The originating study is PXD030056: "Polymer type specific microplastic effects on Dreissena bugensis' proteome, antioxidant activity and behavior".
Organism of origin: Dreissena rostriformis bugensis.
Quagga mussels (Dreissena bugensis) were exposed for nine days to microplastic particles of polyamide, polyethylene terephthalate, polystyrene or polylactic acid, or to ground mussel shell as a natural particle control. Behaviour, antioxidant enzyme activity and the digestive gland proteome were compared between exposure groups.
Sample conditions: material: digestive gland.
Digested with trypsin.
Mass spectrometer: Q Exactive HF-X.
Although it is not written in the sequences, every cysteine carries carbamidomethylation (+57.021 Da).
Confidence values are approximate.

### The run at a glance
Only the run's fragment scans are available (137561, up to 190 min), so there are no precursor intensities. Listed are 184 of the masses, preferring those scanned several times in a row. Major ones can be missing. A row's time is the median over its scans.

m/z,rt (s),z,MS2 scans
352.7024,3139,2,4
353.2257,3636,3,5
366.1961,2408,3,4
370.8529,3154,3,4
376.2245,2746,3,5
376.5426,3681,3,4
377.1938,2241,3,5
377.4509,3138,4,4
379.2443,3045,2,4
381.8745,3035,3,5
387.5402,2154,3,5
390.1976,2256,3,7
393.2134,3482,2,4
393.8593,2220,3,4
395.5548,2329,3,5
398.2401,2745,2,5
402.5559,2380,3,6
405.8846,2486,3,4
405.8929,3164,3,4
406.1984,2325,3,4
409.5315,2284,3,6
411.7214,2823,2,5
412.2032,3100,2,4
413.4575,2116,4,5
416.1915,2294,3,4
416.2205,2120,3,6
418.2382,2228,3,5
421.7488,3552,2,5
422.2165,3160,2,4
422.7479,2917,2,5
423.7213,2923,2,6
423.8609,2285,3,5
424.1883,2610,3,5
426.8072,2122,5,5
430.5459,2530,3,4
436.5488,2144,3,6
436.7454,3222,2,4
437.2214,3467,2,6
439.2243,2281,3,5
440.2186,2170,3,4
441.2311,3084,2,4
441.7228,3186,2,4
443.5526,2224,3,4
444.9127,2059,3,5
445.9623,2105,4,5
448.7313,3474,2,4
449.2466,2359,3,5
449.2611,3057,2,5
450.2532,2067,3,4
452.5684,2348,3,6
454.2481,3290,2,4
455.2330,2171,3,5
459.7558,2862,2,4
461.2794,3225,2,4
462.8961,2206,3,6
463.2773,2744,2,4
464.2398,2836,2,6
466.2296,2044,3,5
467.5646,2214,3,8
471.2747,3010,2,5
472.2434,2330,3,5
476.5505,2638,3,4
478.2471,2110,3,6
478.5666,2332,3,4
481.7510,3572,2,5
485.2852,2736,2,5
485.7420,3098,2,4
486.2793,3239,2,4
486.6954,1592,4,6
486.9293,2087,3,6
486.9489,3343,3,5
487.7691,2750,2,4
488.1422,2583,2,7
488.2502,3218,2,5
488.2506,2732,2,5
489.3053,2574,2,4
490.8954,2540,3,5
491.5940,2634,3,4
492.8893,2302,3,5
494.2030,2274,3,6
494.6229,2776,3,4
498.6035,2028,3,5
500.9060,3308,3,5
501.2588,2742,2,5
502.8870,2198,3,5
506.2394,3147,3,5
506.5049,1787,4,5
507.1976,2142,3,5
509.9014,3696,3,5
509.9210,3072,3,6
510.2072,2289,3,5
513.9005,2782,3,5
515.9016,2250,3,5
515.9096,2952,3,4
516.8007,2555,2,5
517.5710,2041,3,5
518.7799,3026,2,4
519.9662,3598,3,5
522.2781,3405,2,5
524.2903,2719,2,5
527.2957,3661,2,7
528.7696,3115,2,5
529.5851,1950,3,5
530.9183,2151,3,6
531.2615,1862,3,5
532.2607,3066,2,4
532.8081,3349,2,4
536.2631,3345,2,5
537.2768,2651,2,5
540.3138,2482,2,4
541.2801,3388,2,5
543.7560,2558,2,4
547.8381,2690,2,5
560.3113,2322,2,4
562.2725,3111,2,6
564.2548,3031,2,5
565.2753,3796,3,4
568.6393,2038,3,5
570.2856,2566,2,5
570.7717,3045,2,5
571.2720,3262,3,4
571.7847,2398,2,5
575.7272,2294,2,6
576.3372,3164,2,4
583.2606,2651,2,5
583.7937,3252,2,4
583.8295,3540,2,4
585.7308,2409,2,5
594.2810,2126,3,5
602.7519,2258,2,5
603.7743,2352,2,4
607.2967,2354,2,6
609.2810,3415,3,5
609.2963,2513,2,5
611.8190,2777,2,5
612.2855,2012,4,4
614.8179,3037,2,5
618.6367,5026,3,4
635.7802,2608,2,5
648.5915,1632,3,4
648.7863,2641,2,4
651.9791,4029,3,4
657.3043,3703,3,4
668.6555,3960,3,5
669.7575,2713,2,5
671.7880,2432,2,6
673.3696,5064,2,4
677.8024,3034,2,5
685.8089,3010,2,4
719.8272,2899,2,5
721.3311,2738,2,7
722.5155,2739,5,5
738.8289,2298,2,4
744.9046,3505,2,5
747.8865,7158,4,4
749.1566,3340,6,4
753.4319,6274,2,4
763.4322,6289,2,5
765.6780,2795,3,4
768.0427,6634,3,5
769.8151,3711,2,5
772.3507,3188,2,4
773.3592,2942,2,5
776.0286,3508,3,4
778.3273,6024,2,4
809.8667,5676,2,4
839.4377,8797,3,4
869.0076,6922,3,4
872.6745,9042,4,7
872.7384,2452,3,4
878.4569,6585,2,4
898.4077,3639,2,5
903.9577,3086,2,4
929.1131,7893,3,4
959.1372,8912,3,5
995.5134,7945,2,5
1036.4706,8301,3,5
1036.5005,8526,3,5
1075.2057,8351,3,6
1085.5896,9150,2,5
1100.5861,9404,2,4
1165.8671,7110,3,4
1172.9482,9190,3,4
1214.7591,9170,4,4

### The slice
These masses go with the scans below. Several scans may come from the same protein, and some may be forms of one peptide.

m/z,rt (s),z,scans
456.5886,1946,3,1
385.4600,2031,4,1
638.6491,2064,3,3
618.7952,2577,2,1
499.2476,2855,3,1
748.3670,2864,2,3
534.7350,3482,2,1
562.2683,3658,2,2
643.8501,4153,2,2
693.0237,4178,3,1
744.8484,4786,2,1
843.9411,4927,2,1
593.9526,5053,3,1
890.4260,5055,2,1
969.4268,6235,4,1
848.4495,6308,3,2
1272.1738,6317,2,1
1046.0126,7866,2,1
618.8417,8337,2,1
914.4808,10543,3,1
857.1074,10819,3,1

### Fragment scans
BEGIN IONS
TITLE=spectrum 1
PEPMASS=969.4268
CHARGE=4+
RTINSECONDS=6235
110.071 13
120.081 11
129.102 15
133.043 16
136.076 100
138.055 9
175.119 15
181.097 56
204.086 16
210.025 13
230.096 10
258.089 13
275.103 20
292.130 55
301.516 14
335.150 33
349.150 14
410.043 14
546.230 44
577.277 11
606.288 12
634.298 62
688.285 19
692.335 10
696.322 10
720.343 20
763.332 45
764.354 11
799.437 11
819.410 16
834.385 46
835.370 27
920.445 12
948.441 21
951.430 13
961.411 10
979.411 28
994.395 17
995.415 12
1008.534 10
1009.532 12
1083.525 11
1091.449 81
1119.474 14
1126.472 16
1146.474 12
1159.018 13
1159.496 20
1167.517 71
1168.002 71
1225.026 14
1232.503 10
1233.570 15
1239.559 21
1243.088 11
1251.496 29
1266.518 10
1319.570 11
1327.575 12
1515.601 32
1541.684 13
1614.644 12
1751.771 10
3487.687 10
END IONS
Sequences that fit:
1. YQGFSCHVFLSTNPGNSNLHVTYCPCAEGLECR (0.99)
Source protein: Prokineticin domain-containing protein (DPMN_122522, A0A9D4JU98, Dreissena polymorpha)
Marked peaks: [(110.071, "immonium H"), (120.081, "immonium F"), (133.043, "immonium C(cam)"), (136.076, "immonium Y"), (175.119, "y1"), (230.096, "internal CP-CO"), (258.089, "internal CP"), (275.103, "b2-NH3"), (292.130, "b2"), (335.150, "y2"), (349.150, "b3"), (546.230, "y9^2+"), (577.277, "y4"), (634.298, "y5"), (763.332, "y6"), (834.385, "y7"), (961.411, "b8-H2O"), (979.411, "b8"), (994.395, "y8"), (1091.449, "y9"), (1126.472, "b9"), (1167.517, "y20^2+"), (1239.559, "b10"), (1251.496, "y10"), (1266.518, "y22-NH3^2+"), (1515.601, "y12"), (1541.684, "b13"), (1614.644, "y13")]

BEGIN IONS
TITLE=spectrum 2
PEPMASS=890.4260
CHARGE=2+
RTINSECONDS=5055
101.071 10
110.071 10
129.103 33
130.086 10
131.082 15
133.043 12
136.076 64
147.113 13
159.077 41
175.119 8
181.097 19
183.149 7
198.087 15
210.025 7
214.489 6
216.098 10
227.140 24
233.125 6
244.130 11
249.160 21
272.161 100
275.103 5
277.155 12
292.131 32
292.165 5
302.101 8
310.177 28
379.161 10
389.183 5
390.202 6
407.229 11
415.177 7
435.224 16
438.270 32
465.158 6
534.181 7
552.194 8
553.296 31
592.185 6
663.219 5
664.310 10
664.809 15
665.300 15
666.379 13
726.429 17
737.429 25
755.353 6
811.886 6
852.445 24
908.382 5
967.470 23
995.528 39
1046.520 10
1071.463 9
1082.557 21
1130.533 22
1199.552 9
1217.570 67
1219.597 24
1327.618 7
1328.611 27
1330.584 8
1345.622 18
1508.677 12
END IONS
Sequences that fit: no peptide assigned

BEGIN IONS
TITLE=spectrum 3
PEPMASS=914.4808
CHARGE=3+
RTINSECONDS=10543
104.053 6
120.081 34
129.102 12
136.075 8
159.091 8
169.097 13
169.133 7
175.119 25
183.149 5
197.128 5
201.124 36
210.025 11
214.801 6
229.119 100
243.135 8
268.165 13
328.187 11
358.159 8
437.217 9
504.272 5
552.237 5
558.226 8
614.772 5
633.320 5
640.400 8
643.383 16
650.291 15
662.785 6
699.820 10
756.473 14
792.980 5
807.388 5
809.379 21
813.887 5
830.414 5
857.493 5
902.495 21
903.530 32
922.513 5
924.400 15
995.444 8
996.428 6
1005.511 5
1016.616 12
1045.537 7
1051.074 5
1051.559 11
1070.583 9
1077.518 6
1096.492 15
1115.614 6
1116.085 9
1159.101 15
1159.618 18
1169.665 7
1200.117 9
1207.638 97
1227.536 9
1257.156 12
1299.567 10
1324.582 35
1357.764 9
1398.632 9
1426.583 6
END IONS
Sequences that fit:
1. VEVPSEEEEERELAVIFLQQVIR (0.99)
Source protein: Cilia- and flagella-associated protein 91 (DPMN_076277, A0A9D3YIG9, Dreissena polymorpha)
Marked peaks: [(120.081, "immonium F"), (169.133, "internal VP-CO"), (175.119, "y1"), (197.128, "internal VP"), (201.124, "a2"), (229.119, "b2"), (243.135, "internal EL"), (328.187, "b3"), (643.383, "y5"), (756.473, "y6"), (792.980, "y13^2+"), (813.887, "b14^2+"), (857.493, "y14^2+"), (903.530, "y7"), (1016.616, "y8"), (1051.074, "y17^2+"), (1159.101, "y19^2+"), (1207.638, "y20^2+"), (1257.156, "y21^2+")]

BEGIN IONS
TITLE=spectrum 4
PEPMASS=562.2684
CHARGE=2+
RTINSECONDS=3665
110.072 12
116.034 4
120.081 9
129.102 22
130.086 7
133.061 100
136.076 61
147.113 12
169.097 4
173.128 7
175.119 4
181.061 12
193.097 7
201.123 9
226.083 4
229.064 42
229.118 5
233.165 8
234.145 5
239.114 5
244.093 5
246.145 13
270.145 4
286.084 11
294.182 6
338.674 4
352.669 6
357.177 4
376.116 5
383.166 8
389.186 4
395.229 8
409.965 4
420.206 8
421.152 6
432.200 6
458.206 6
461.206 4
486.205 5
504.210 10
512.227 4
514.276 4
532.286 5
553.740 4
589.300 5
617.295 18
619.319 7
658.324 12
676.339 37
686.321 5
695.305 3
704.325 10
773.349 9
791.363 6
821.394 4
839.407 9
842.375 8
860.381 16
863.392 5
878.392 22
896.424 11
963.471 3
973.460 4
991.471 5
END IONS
Sequences that fit:
1. KMEDISSSLN (0.99)
Source protein: Dolichyl-diphosphooligosaccharide--protein glycosyltransferase subunit 1 (DPMN_005286, A0A9D4MRV9, Dreissena polymorpha)
Marked peaks: [(116.034, "y1-NH3"), (133.061, "y1"), (229.118, "y2-NH3"), (246.145, "y2"), (352.669, "b6^2+"), (376.116, "internal MED"), (389.186, "b3"), (420.206, "y4"), (486.205, "b4-H2O"), (504.210, "b4"), (589.300, "a5"), (617.295, "b5"), (686.321, "b6-H2O"), (704.325, "b6"), (773.349, "b7-H2O"), (791.363, "b7"), (860.381, "b8-H2O"), (878.392, "b8"), (973.460, "b9-H2O"), (991.471, "b9")]

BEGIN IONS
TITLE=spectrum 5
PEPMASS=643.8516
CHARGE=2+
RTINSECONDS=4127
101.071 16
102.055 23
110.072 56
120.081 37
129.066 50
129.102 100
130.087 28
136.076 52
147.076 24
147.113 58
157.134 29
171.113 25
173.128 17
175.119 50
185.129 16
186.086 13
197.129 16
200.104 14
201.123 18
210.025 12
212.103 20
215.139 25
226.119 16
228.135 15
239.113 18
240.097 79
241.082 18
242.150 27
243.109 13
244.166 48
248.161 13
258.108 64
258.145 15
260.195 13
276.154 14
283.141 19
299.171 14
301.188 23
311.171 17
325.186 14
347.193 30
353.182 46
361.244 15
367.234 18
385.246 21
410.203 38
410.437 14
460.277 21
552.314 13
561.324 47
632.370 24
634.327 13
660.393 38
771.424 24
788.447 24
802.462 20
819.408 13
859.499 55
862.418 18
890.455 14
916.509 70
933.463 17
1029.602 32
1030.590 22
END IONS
Sequences that fit:
1. EQLGAQVTLAEK (0.99)
Source protein: Dolichyl-diphosphooligosaccharide--protein glycosyltransferase subunit 1 (DPMN_005286, A0A9D4MRV9, Dreissena polymorpha)
Marked peaks: [(101.071, "immonium Q"), (102.055, "a1"), (129.066, "internal GA"), (129.102, "y1-H2O"), (130.087, "y1-NH3"), (147.113, "y1"), (157.134, "internal LA-CO"), (171.113, "internal LG"), (173.128, "internal VT-CO"), (185.129, "internal LA"), (197.129, "internal TL-H2O"), (200.104, "internal AQ"), (201.123, "internal VT"), (215.139, "internal TL"), (228.135, "internal QV"), (240.097, "b2-H2O"), (241.082, "b2-NH3"), (242.150, "internal QL"), (258.108, "b2"), (258.145, "y2-H2O"), (276.154, "y2"), (299.171, "internal QLG"), (347.193, "y3"), (353.182, "b3-H2O"), (385.246, "internal VTLA"), (410.203, "b4-H2O"), (460.277, "y4"), (561.324, "y5"), (660.393, "y6"), (771.424, "y7-NH3"), (788.447, "y7"), (916.509, "y9"), (1029.602, "y10")]

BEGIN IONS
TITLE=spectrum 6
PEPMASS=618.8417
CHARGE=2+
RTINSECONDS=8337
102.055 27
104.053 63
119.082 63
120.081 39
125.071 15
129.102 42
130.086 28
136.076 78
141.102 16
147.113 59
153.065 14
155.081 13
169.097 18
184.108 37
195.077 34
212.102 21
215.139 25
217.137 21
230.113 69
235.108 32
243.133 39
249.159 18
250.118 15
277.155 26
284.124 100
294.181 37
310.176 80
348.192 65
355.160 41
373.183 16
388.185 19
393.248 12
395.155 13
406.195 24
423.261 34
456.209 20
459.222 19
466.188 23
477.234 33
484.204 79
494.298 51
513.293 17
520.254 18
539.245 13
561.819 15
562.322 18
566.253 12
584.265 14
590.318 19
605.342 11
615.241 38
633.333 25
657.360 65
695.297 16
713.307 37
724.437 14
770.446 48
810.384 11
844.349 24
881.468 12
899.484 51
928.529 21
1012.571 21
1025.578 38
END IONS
Sequences that fit:
1. NPPGFAFLVFK (0.99)
Source protein: RRM domain-containing protein (DPMN_032866, A0A9D4M7G0, Dreissena polymorpha)
Marked peaks: [(120.081, "immonium F"), (129.102, "y1-H2O"), (130.086, "y1-NH3"), (147.113, "y1"), (184.108, "a2"), (195.077, "b2-NH3"), (212.102, "b2"), (277.155, "y2-NH3"), (294.181, "y2"), (393.248, "y3"), (513.293, "y9^2+"), (561.819, "y10^2+"), (562.322, "y10^2+ isotope"), (724.437, "y6"), (928.529, "y8"), (1025.578, "y9")]
Probable co-eluting peptide: TQPADAEMLEIYALYK, 3+, precursor 619.31. Ions: b2 230.113, y2 310.176, y3 423.261, y4 494.298, b6 584.265, y5 657.360, b7 713.307, y6 770.446, b8 844.349, y7 899.484, y8 1012.571

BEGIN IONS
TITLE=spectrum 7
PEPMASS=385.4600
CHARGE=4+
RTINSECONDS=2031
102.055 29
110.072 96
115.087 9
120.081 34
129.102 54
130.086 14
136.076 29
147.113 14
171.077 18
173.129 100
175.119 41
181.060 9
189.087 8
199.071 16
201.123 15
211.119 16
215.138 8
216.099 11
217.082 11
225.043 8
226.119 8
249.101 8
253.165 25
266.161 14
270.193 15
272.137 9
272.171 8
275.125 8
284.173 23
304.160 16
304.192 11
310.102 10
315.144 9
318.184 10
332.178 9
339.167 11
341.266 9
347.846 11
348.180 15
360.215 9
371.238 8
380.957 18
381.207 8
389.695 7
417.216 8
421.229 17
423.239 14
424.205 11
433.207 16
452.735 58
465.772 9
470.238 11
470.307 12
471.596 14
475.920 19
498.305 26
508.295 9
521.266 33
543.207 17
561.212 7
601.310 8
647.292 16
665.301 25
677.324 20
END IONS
Sequences that fit:
1. IRVEHARPFEER (0.99)
Source protein: RRM domain-containing protein (DPMN_032866, A0A9D4M7G0, Dreissena polymorpha)
Marked peaks: [(102.055, "immonium E"), (110.072, "immonium H"), (120.081, "immonium F"), (175.119, "y1"), (253.165, "b2-NH3"), (270.193, "b2"), (304.160, "y2"), (318.184, "b5^2+"), (339.167, "y5^2+"), (341.266, "a3"), (347.846, "y8^3+"), (380.957, "precursor-H2O^4+"), (381.207, "precursor-NH3^4+"), (417.216, "y6^2+"), (423.239, "b7-NH3^2+"), (433.207, "y3"), (452.735, "y7^2+"), (470.307, "a4"), (475.920, "y11^3+"), (498.305, "b4"), (521.266, "y8^2+"), (677.324, "y5")]

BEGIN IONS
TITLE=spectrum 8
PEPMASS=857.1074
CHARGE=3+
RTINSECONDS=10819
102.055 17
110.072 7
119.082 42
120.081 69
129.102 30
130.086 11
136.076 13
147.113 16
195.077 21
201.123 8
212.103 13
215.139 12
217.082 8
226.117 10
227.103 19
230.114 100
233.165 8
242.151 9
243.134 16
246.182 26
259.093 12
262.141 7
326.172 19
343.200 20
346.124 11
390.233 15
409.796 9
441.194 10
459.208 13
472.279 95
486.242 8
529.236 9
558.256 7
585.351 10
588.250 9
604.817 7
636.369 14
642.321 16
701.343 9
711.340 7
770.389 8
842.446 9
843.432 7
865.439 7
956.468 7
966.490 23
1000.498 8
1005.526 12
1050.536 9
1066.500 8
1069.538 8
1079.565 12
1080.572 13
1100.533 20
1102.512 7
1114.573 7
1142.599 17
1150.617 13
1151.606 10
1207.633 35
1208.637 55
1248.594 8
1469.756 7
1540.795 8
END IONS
Sequences that fit:
1. TQLESEEIVADLVHCFLIPEVK (0.90)
Source protein: Cilia- and flagella-associated protein 91 (DPMN_076277, A0A9D3YIG9, Dreissena polymorpha)
Marked peaks: [(102.055, "immonium E"), (110.072, "immonium H"), (120.081, "immonium F"), (129.102, "y1-H2O"), (130.086, "y1-NH3"), (147.113, "y1"), (212.103, "b2-H2O"), (215.139, "internal LE-CO"), (217.082, "internal ES"), (227.103, "internal PE"), (230.114, "b2"), (242.151, "internal QL"), (243.134, "internal LE"), (246.182, "y2"), (259.093, "internal EE"), (326.172, "b3-NH3"), (343.200, "b3"), (346.124, "internal ESE"), (459.208, "internal LESE"), (472.279, "y4"), (585.351, "y5"), (1005.526, "y8"), (1100.533, "b10"), (1142.599, "y9"), (1469.756, "y12"), (1540.795, "y13")]

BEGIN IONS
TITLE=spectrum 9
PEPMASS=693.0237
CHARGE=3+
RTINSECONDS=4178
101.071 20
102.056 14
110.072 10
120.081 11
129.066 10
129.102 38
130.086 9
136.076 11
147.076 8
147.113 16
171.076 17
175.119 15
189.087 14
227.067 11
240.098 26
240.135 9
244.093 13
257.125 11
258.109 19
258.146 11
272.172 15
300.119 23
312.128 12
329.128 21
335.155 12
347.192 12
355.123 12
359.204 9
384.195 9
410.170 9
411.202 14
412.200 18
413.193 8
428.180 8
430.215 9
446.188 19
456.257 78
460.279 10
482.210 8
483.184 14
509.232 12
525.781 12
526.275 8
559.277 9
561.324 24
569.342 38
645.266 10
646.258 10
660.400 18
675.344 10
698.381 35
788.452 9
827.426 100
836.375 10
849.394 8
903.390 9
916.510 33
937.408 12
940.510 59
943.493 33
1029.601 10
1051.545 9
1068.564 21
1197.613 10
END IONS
Compared with scan 5, the neutral mass is about 790.36 Da heavier. Shared peaks include that scan's y1, y3, y4, y5, y7, y9 and y10.
Sequences that fit:
1. QDQQYKEQLGAQVTLAEK (0.99)
Source protein: Dolichyl-diphosphooligosaccharide--protein glycosyltransferase subunit 1 (DPMN_005286, A0A9D4MRV9, Dreissena polymorpha)
Marked peaks: [(101.071, "a1"), (102.056, "immonium E"), (129.102, "y1-H2O"), (130.086, "y1-NH3"), (136.076, "immonium Y"), (147.113, "y1"), (227.067, "b2-NH3"), (244.093, "b2"), (257.125, "internal GAQ"), (258.146, "y2-H2O"), (347.192, "y3"), (355.123, "b3-NH3"), (460.279, "y4"), (483.184, "b4-NH3"), (561.324, "y5"), (645.266, "b5-H2O"), (788.452, "y7"), (903.390, "b7-NH3"), (916.510, "y9"), (1029.601, "y10")]
Probable co-eluting peptide: STEQIEELPSPR, 2+, precursor 693.35. Ions: y1 175.119, b2 189.087, y2 272.172, y3 359.204, b4 446.188, y4 456.257, b5 559.277, y5 569.342, y6 698.381, y7 827.426, y8 940.510, y9 1068.564, y10 1197.613

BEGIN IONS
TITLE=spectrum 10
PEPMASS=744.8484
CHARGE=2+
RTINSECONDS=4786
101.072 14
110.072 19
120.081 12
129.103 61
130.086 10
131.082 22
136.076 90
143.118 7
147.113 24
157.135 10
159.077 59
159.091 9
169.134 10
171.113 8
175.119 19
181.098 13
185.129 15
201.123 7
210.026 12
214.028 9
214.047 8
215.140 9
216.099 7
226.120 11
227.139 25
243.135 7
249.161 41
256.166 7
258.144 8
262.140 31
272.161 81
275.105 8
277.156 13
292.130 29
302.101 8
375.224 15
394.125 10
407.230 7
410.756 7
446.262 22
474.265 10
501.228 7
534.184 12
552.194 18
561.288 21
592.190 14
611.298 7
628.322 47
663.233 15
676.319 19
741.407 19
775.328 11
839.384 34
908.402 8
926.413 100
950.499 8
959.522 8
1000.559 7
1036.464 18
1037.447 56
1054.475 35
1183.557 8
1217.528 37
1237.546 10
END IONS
Sequences that fit: none found

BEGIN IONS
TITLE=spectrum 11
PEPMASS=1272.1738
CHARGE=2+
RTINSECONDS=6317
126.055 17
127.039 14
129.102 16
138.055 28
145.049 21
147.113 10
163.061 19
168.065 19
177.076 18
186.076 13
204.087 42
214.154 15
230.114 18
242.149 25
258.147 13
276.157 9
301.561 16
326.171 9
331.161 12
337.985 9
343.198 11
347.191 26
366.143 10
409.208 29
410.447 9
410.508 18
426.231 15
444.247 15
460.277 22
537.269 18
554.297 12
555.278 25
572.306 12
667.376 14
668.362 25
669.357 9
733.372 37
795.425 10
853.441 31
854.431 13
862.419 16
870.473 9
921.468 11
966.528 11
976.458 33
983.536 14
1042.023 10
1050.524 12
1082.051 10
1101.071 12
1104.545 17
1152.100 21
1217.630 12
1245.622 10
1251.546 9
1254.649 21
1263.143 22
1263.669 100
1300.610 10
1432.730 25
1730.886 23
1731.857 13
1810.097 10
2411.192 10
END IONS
Sequences that fit:
1. QLTTQLQGLQTQLKNEGSDLAEK (0.99)
Source protein: Dolichyl-diphosphooligosaccharide--protein glycosyltransferase subunit 1 (DPMN_005286, A0A9D4MRV9, Dreissena polymorpha)
Marked peaks: [(129.102, "y1-H2O"), (147.113, "y1"), (214.154, "a2"), (230.114, "internal TQ"), (242.149, "b2"), (258.147, "y2-H2O"), (276.157, "y2"), (326.171, "b3-NH3"), (331.161, "internal TTQ"), (343.198, "b3"), (347.191, "y3"), (426.231, "b4-H2O"), (444.247, "b4"), (460.277, "y4"), (554.297, "b5-H2O"), (555.278, "b5-NH3"), (572.306, "b5"), (667.376, "b6-H2O"), (668.362, "b6-NH3"), (795.425, "b7-H2O"), (853.441, "b8-NH3"), (870.473, "b8"), (921.468, "y17-NH3^2+"), (966.528, "b9-NH3"), (983.536, "b9"), (1042.023, "y19-NH3^2+"), (1101.071, "y20^2+"), (1263.143, "precursor-H2O^2+"), (1263.669, "precursor-NH3^2+"), (1432.730, "y13"), (1730.886, "y16")]

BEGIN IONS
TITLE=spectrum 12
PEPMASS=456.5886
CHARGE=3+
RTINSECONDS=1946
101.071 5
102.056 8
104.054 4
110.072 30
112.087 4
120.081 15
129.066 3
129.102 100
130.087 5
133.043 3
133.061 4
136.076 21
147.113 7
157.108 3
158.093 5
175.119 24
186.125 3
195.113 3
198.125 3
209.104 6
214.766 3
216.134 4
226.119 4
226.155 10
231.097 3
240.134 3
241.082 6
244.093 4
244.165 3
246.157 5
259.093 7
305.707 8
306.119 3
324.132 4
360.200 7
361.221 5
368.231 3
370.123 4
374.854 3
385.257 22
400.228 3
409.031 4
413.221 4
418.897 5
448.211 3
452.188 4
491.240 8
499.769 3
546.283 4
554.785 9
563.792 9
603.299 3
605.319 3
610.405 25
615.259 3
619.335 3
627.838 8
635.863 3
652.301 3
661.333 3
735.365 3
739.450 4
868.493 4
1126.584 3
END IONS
Sequences that fit:
1. LKEEEEPKPLR (0.98)
Source protein: Cilia- and flagella-associated protein 91 (DPMN_076277, A0A9D3YIG9, Dreissena polymorpha)
Marked peaks: [(102.056, "immonium E"), (112.087, "immonium R-NH3"), (157.108, "y1-H2O"), (158.093, "y1-NH3"), (175.119, "y1"), (305.707, "y5^2+"), (361.221, "y6-H2O^2+"), (368.231, "y3-NH3"), (385.257, "y3"), (418.897, "y10^3+"), (554.785, "y9-H2O^2+"), (563.792, "y9^2+"), (610.405, "y5"), (619.335, "y10-NH3^2+"), (627.838, "y10^2+"), (739.450, "y6"), (868.493, "y7"), (1126.584, "y9")]
Probable co-eluting peptide: HADQYKDQVDKMNAR, 4+, precursor 455.47. Ions: b2 209.104, y2 246.157, b3 324.132, y3 360.200, b4 452.188, y4 491.240

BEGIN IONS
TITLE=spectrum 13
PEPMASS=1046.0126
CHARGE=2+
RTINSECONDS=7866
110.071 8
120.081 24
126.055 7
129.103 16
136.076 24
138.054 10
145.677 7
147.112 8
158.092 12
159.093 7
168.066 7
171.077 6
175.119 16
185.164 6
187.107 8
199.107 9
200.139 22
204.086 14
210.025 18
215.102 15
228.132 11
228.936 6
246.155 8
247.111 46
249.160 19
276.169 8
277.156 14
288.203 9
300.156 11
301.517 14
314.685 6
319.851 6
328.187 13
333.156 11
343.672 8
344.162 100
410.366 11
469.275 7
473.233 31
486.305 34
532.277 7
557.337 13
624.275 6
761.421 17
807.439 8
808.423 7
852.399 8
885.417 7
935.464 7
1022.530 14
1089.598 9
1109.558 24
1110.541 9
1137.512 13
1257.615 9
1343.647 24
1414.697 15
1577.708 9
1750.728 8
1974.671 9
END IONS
Sequences that fit:
1. DVIADYASFSSQSYAPLTR (0.90)
Source protein: Cilia- and flagella-associated protein 91 (DPMN_076277, A0A9D3YIG9, Dreissena polymorpha)
Marked peaks: [(120.081, "immonium F"), (136.076, "immonium Y"), (158.092, "y1-NH3"), (175.119, "y1"), (187.107, "a2"), (215.102, "b2"), (276.169, "y2"), (300.156, "internal IAD"), (328.187, "b3"), (469.275, "y4-NH3"), (486.305, "y4"), (557.337, "y5"), (807.439, "y7"), (1022.530, "y9"), (1109.558, "y10"), (1343.647, "y12"), (1414.697, "y13")]

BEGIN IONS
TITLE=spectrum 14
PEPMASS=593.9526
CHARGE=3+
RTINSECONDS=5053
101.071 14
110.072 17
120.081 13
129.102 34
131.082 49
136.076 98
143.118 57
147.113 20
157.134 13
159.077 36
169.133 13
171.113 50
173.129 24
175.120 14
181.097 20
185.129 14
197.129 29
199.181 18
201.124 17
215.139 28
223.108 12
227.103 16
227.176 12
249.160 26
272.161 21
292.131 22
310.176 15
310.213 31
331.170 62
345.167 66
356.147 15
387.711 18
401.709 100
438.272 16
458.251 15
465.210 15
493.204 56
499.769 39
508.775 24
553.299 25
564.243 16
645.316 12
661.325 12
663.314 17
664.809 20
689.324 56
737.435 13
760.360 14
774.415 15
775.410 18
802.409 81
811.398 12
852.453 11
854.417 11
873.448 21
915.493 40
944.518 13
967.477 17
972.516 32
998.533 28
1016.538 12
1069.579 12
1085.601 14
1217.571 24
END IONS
Sequences that fit: unassigned

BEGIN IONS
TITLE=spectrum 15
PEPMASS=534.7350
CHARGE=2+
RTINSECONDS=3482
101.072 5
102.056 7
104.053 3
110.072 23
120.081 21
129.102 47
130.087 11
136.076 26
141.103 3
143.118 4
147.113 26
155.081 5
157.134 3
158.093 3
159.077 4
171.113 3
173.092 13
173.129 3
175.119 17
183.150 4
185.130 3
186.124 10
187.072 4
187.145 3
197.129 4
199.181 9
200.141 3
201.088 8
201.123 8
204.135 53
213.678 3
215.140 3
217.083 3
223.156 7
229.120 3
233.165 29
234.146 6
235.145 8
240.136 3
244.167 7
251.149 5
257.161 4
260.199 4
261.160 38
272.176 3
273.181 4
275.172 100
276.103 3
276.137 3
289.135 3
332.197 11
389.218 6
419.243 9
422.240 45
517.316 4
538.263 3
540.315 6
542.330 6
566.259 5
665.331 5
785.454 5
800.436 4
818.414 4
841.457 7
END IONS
Sequences that fit: no peptide assigned

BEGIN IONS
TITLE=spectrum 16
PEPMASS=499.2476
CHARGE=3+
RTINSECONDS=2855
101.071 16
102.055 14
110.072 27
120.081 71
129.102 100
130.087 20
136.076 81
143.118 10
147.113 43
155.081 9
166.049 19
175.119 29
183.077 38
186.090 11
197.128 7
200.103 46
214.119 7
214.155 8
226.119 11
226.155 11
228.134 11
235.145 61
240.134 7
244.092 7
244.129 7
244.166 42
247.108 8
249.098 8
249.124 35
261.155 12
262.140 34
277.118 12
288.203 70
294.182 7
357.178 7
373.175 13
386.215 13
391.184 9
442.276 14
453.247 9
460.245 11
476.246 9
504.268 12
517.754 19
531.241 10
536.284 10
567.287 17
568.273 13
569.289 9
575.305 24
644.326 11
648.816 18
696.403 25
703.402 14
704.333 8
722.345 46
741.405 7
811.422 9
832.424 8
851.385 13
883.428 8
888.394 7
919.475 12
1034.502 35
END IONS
Sequences that fit: no confident match

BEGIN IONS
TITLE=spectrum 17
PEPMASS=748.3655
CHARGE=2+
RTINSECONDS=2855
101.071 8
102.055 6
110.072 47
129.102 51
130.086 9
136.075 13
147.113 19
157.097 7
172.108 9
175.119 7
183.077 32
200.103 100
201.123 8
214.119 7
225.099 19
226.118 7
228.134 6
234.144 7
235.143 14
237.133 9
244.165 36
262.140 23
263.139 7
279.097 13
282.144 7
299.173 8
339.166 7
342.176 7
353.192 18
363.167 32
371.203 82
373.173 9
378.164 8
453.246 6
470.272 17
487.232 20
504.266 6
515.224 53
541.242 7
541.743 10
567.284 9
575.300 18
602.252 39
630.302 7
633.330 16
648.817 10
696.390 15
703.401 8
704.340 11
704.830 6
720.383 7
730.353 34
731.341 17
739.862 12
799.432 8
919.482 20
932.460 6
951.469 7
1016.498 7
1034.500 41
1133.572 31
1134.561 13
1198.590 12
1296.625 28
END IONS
Sequences that fit: no peptide assigned

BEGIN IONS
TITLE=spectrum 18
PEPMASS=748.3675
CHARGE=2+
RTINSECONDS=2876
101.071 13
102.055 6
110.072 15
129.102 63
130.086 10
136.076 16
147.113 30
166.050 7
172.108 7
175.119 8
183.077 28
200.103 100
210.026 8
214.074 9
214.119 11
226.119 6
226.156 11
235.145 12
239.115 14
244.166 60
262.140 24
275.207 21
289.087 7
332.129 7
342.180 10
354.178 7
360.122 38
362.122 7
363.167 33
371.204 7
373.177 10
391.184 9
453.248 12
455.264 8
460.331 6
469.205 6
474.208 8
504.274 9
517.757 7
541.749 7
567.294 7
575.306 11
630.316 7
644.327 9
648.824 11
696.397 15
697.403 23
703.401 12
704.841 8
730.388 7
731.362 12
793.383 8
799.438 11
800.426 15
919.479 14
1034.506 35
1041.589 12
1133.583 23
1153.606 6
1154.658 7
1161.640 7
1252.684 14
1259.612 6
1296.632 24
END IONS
Sequences that fit: unknown

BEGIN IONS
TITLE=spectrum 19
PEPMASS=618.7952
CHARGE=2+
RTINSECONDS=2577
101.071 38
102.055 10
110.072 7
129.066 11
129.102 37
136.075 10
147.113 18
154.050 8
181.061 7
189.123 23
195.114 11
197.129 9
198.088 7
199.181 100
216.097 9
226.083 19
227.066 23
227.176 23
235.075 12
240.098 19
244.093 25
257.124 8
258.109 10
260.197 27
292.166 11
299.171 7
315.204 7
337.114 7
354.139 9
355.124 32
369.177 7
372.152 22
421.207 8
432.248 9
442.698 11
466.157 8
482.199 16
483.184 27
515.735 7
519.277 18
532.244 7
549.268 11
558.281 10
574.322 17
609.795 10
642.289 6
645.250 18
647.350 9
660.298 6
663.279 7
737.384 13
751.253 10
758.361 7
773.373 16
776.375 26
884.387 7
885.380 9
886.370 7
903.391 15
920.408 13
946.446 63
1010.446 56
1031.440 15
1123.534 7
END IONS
Sequences that fit:
1. QDQQYKEQLG (0.99)
Source protein: Dolichyl-diphosphooligosaccharide--protein glycosyltransferase subunit 1 (DPMN_005286, A0A9D4MRV9, Dreissena polymorpha)
Marked peaks: [(101.071, "a1"), (102.055, "immonium E"), (136.075, "immonium Y"), (189.123, "y2"), (216.097, "a2"), (226.083, "b2-H2O"), (227.066, "b2-NH3"), (244.093, "b2"), (299.171, "y3-H2O"), (354.139, "b3-H2O"), (355.124, "b3-NH3"), (372.152, "b3"), (421.207, "internal YKE"), (482.199, "b4-H2O"), (483.184, "b4-NH3"), (515.735, "b8-H2O^2+"), (549.268, "internal QYKE"), (574.322, "y5"), (609.795, "precursor-H2O^2+"), (663.279, "b5"), (737.384, "y6"), (903.391, "b7-NH3"), (920.408, "b7"), (1031.440, "b8-NH3")]

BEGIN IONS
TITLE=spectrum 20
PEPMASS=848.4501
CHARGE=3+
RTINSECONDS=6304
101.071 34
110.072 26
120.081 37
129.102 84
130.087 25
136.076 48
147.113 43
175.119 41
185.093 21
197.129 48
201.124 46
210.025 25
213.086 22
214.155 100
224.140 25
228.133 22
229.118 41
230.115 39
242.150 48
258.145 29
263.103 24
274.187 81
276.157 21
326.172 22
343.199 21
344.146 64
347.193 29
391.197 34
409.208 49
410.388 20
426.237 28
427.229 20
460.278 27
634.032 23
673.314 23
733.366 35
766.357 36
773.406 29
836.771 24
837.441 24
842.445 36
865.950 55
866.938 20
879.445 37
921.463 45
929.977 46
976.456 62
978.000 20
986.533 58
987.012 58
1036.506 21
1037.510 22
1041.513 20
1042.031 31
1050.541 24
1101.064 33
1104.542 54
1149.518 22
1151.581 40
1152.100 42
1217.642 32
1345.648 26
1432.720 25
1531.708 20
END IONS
The same neutral mass as scan 11, at another charge and at about the same time. The peaks in common include scan 11's b2, b3, y1, y2, y3, y4, y13 and y20^2+.
Sequences that fit:
1. QLTTQLQGLQTQLKNEGSDLAEK (0.99)
Source protein: Dolichyl-diphosphooligosaccharide--protein glycosyltransferase subunit 1 (DPMN_005286, A0A9D4MRV9, Dreissena polymorpha)
Marked peaks: [(101.071, "a1"), (129.102, "y1-H2O"), (130.087, "y1-NH3"), (147.113, "y1"), (214.155, "a2"), (224.140, "b2-H2O"), (242.150, "b2"), (258.145, "y2-H2O"), (276.157, "y2"), (326.172, "b3-NH3"), (343.199, "b3"), (347.193, "y3"), (426.237, "b4-H2O"), (427.229, "internal QLQG"), (460.278, "y4"), (837.441, "y15^2+"), (842.445, "precursor-H2O^3+"), (865.950, "y16^2+"), (921.463, "y17-NH3^2+"), (929.977, "y17^2+"), (978.000, "y18-NH3^2+"), (986.533, "y18^2+"), (1042.031, "y19-NH3^2+"), (1050.541, "y19^2+"), (1101.064, "y20^2+"), (1151.581, "y21^2+"), (1432.720, "y13")]

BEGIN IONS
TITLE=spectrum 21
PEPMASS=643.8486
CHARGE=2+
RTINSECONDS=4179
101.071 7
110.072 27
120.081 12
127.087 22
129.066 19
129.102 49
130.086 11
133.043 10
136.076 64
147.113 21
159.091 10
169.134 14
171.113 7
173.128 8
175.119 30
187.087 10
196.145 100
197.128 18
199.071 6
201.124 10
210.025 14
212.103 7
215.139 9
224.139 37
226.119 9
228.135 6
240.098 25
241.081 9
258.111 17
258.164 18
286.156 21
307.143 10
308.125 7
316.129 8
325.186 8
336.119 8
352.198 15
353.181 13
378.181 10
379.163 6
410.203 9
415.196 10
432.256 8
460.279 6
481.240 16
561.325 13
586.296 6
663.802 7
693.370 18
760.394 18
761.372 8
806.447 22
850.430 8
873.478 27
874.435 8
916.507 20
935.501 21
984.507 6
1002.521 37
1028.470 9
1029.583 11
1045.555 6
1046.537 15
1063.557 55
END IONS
The same precursor as scan 5. Recurring here: that scan's b2, y1, y4, y5, y9 and y10.
Sequences that fit:
1. EQLGAQVTLAEK (0.90)
Source protein: Dolichyl-diphosphooligosaccharide--protein glycosyltransferase subunit 1 (DPMN_005286, A0A9D4MRV9, Dreissena polymorpha)
Marked peaks: [(101.071, "immonium Q"), (129.102, "y1-H2O"), (130.086, "y1-NH3"), (147.113, "y1"), (240.098, "b2-H2O"), (241.081, "b2-NH3"), (258.111, "b2"), (353.181, "b3-H2O"), (410.203, "b4-H2O"), (460.279, "y4"), (481.240, "b5-H2O"), (561.325, "y5"), (916.507, "y9"), (1029.583, "y10")]

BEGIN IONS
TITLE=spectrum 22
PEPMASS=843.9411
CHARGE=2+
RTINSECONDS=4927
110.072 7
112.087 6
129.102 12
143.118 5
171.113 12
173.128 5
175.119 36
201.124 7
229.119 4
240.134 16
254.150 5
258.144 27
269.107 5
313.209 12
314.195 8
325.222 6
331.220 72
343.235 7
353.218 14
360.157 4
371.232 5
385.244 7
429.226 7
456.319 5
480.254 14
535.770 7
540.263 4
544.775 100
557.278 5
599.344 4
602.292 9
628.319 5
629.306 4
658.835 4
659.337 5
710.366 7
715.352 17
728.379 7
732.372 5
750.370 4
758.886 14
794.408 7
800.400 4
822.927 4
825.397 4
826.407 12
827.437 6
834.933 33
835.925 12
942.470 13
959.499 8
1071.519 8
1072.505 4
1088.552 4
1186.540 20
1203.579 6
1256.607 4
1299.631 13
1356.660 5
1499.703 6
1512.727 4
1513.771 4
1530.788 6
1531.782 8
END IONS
Sequences that fit:
1. VASLLDEVQSAQDRR (0.99)
Source protein: Dolichyl-diphosphooligosaccharide--protein glycosyltransferase subunit 1 (DPMN_005286, A0A9D4MRV9, Dreissena polymorpha)
Marked peaks: [(112.087, "immonium R-NH3"), (143.118, "a2"), (171.113, "b2"), (173.128, "internal SL-CO"), (175.119, "y1"), (201.124, "internal SL"), (229.119, "internal LD"), (240.134, "b3-H2O"), (258.144, "b3"), (313.209, "y2-H2O"), (314.195, "y2-NH3"), (331.220, "y2"), (343.235, "a4"), (353.218, "b4-H2O"), (371.232, "b4"), (385.244, "internal ASLL"), (429.226, "y3-NH3"), (480.254, "y8^2+"), (535.770, "y9-H2O^2+"), (544.775, "y9^2+"), (557.278, "y4-NH3"), (599.344, "b6"), (602.292, "y10^2+"), (628.319, "y5-NH3"), (658.835, "y11^2+"), (659.337, "y11^2+ isotope"), (710.366, "b7-H2O"), (715.352, "y6-NH3"), (728.379, "b7"), (732.372, "y6"), (750.370, "y13-NH3^2+"), (758.886, "y13^2+"), (794.408, "y14^2+"), (827.437, "b8"), (834.933, "precursor-H2O^2+"), (942.470, "y8-NH3"), (959.499, "y8"), (1071.519, "y9-NH3"), (1088.552, "y9"), (1186.540, "y10-NH3"), (1203.579, "y10"), (1299.631, "y11-NH3"), (1356.660, "b13")]

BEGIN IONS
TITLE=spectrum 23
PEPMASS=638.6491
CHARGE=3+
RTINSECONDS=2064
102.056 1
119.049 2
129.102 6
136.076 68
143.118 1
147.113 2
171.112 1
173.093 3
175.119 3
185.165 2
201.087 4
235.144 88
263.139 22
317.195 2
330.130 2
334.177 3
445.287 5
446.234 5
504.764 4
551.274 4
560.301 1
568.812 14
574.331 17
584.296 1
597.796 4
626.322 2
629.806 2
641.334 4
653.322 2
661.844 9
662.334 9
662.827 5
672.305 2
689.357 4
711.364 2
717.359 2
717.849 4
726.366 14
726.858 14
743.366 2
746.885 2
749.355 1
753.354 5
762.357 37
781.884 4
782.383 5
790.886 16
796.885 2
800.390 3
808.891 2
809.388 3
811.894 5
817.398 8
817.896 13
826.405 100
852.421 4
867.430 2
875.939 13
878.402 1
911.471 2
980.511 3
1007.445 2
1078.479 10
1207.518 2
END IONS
Sequences that fit: unassigned

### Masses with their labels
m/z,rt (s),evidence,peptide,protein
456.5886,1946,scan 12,LKEEEEPKPLR,Cilia- and flagella-associated protein 91 (A0A9D3YIG9)
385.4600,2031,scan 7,IRVEHARPFEER,RRM domain-containing protein (A0A9D4M7G0)
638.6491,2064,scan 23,not assigned,-
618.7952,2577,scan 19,QDQQYKEQLG,Dolichyl-diphosphooligosaccharide--protein glycosyltransferase subunit 1 (A0A9D4MRV9)
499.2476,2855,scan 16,not assigned,-
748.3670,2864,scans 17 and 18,not assigned,-
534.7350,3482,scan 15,not assigned,-
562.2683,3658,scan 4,KMEDISSSLN,Dolichyl-diphosphooligosaccharide--protein glycosyltransferase subunit 1 (A0A9D4MRV9)
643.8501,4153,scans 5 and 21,EQLGAQVTLAEK,Dolichyl-diphosphooligosaccharide--protein glycosyltransferase subunit 1 (A0A9D4MRV9)
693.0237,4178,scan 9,QDQQYKEQLGAQVTLAEK,Dolichyl-diphosphooligosaccharide--protein glycosyltransferase subunit 1 (A0A9D4MRV9)
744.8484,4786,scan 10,not assigned,-
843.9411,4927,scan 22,VASLLDEVQSAQDRR,Dolichyl-diphosphooligosaccharide--protein glycosyltransferase subunit 1 (A0A9D4MRV9)
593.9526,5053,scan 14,not assigned,-
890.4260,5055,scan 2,not assigned,-
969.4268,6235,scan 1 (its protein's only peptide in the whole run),YQGFSCHVFLSTNPGNSNLHVTYCPCAEGLECR,Prokineticin domain-containing protein (A0A9D4JU98) (rests on one peptide)
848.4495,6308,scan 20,QLTTQLQGLQTQLKNEGSDLAEK,Dolichyl-diphosphooligosaccharide--protein glycosyltransferase subunit 1 (A0A9D4MRV9)
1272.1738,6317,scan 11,QLTTQLQGLQTQLKNEGSDLAEK,Dolichyl-diphosphooligosaccharide--protein glycosyltransferase subunit 1 (A0A9D4MRV9)
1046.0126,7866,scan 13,DVIADYASFSSQSYAPLTR,Cilia- and flagella-associated protein 91 (A0A9D3YIG9)
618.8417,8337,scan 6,NPPGFAFLVFK,RRM domain-containing protein (A0A9D4M7G0)
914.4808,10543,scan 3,VEVPSEEEEERELAVIFLQQVIR,Cilia- and flagella-associated protein 91 (A0A9D3YIG9)
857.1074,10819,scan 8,TQLESEEIVADLVHCFLIPEVK,Cilia- and flagella-associated protein 91 (A0A9D3YIG9)

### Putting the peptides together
- Scans 3, 8, 12 and 13: 4 peptides of Cilia- and flagella-associated protein 91 (DPMN_076277, A0A9D3YIG9, Dreissena polymorpha). These scans cover residues 241-259, 336-346, 363-385 and 567-588 of its 641 residues.
- Scans 4, 5, 9, 11, 19, 20, 21 and 22: 6 peptides of Dolichyl-diphosphooligosaccharide--protein glycosyltransferase subunit 1 (DPMN_005286, A0A9D4MRV9, Dreissena polymorpha). These scans cover residues 473-487, 523-545, 552-569 and 597-606 of its 606 residues.
- Scans 6 and 7: 2 peptides of RRM domain-containing protein (DPMN_032866, A0A9D4M7G0, Dreissena polymorpha). These scans cover residues 47-57 and 79-90 of its 237 residues.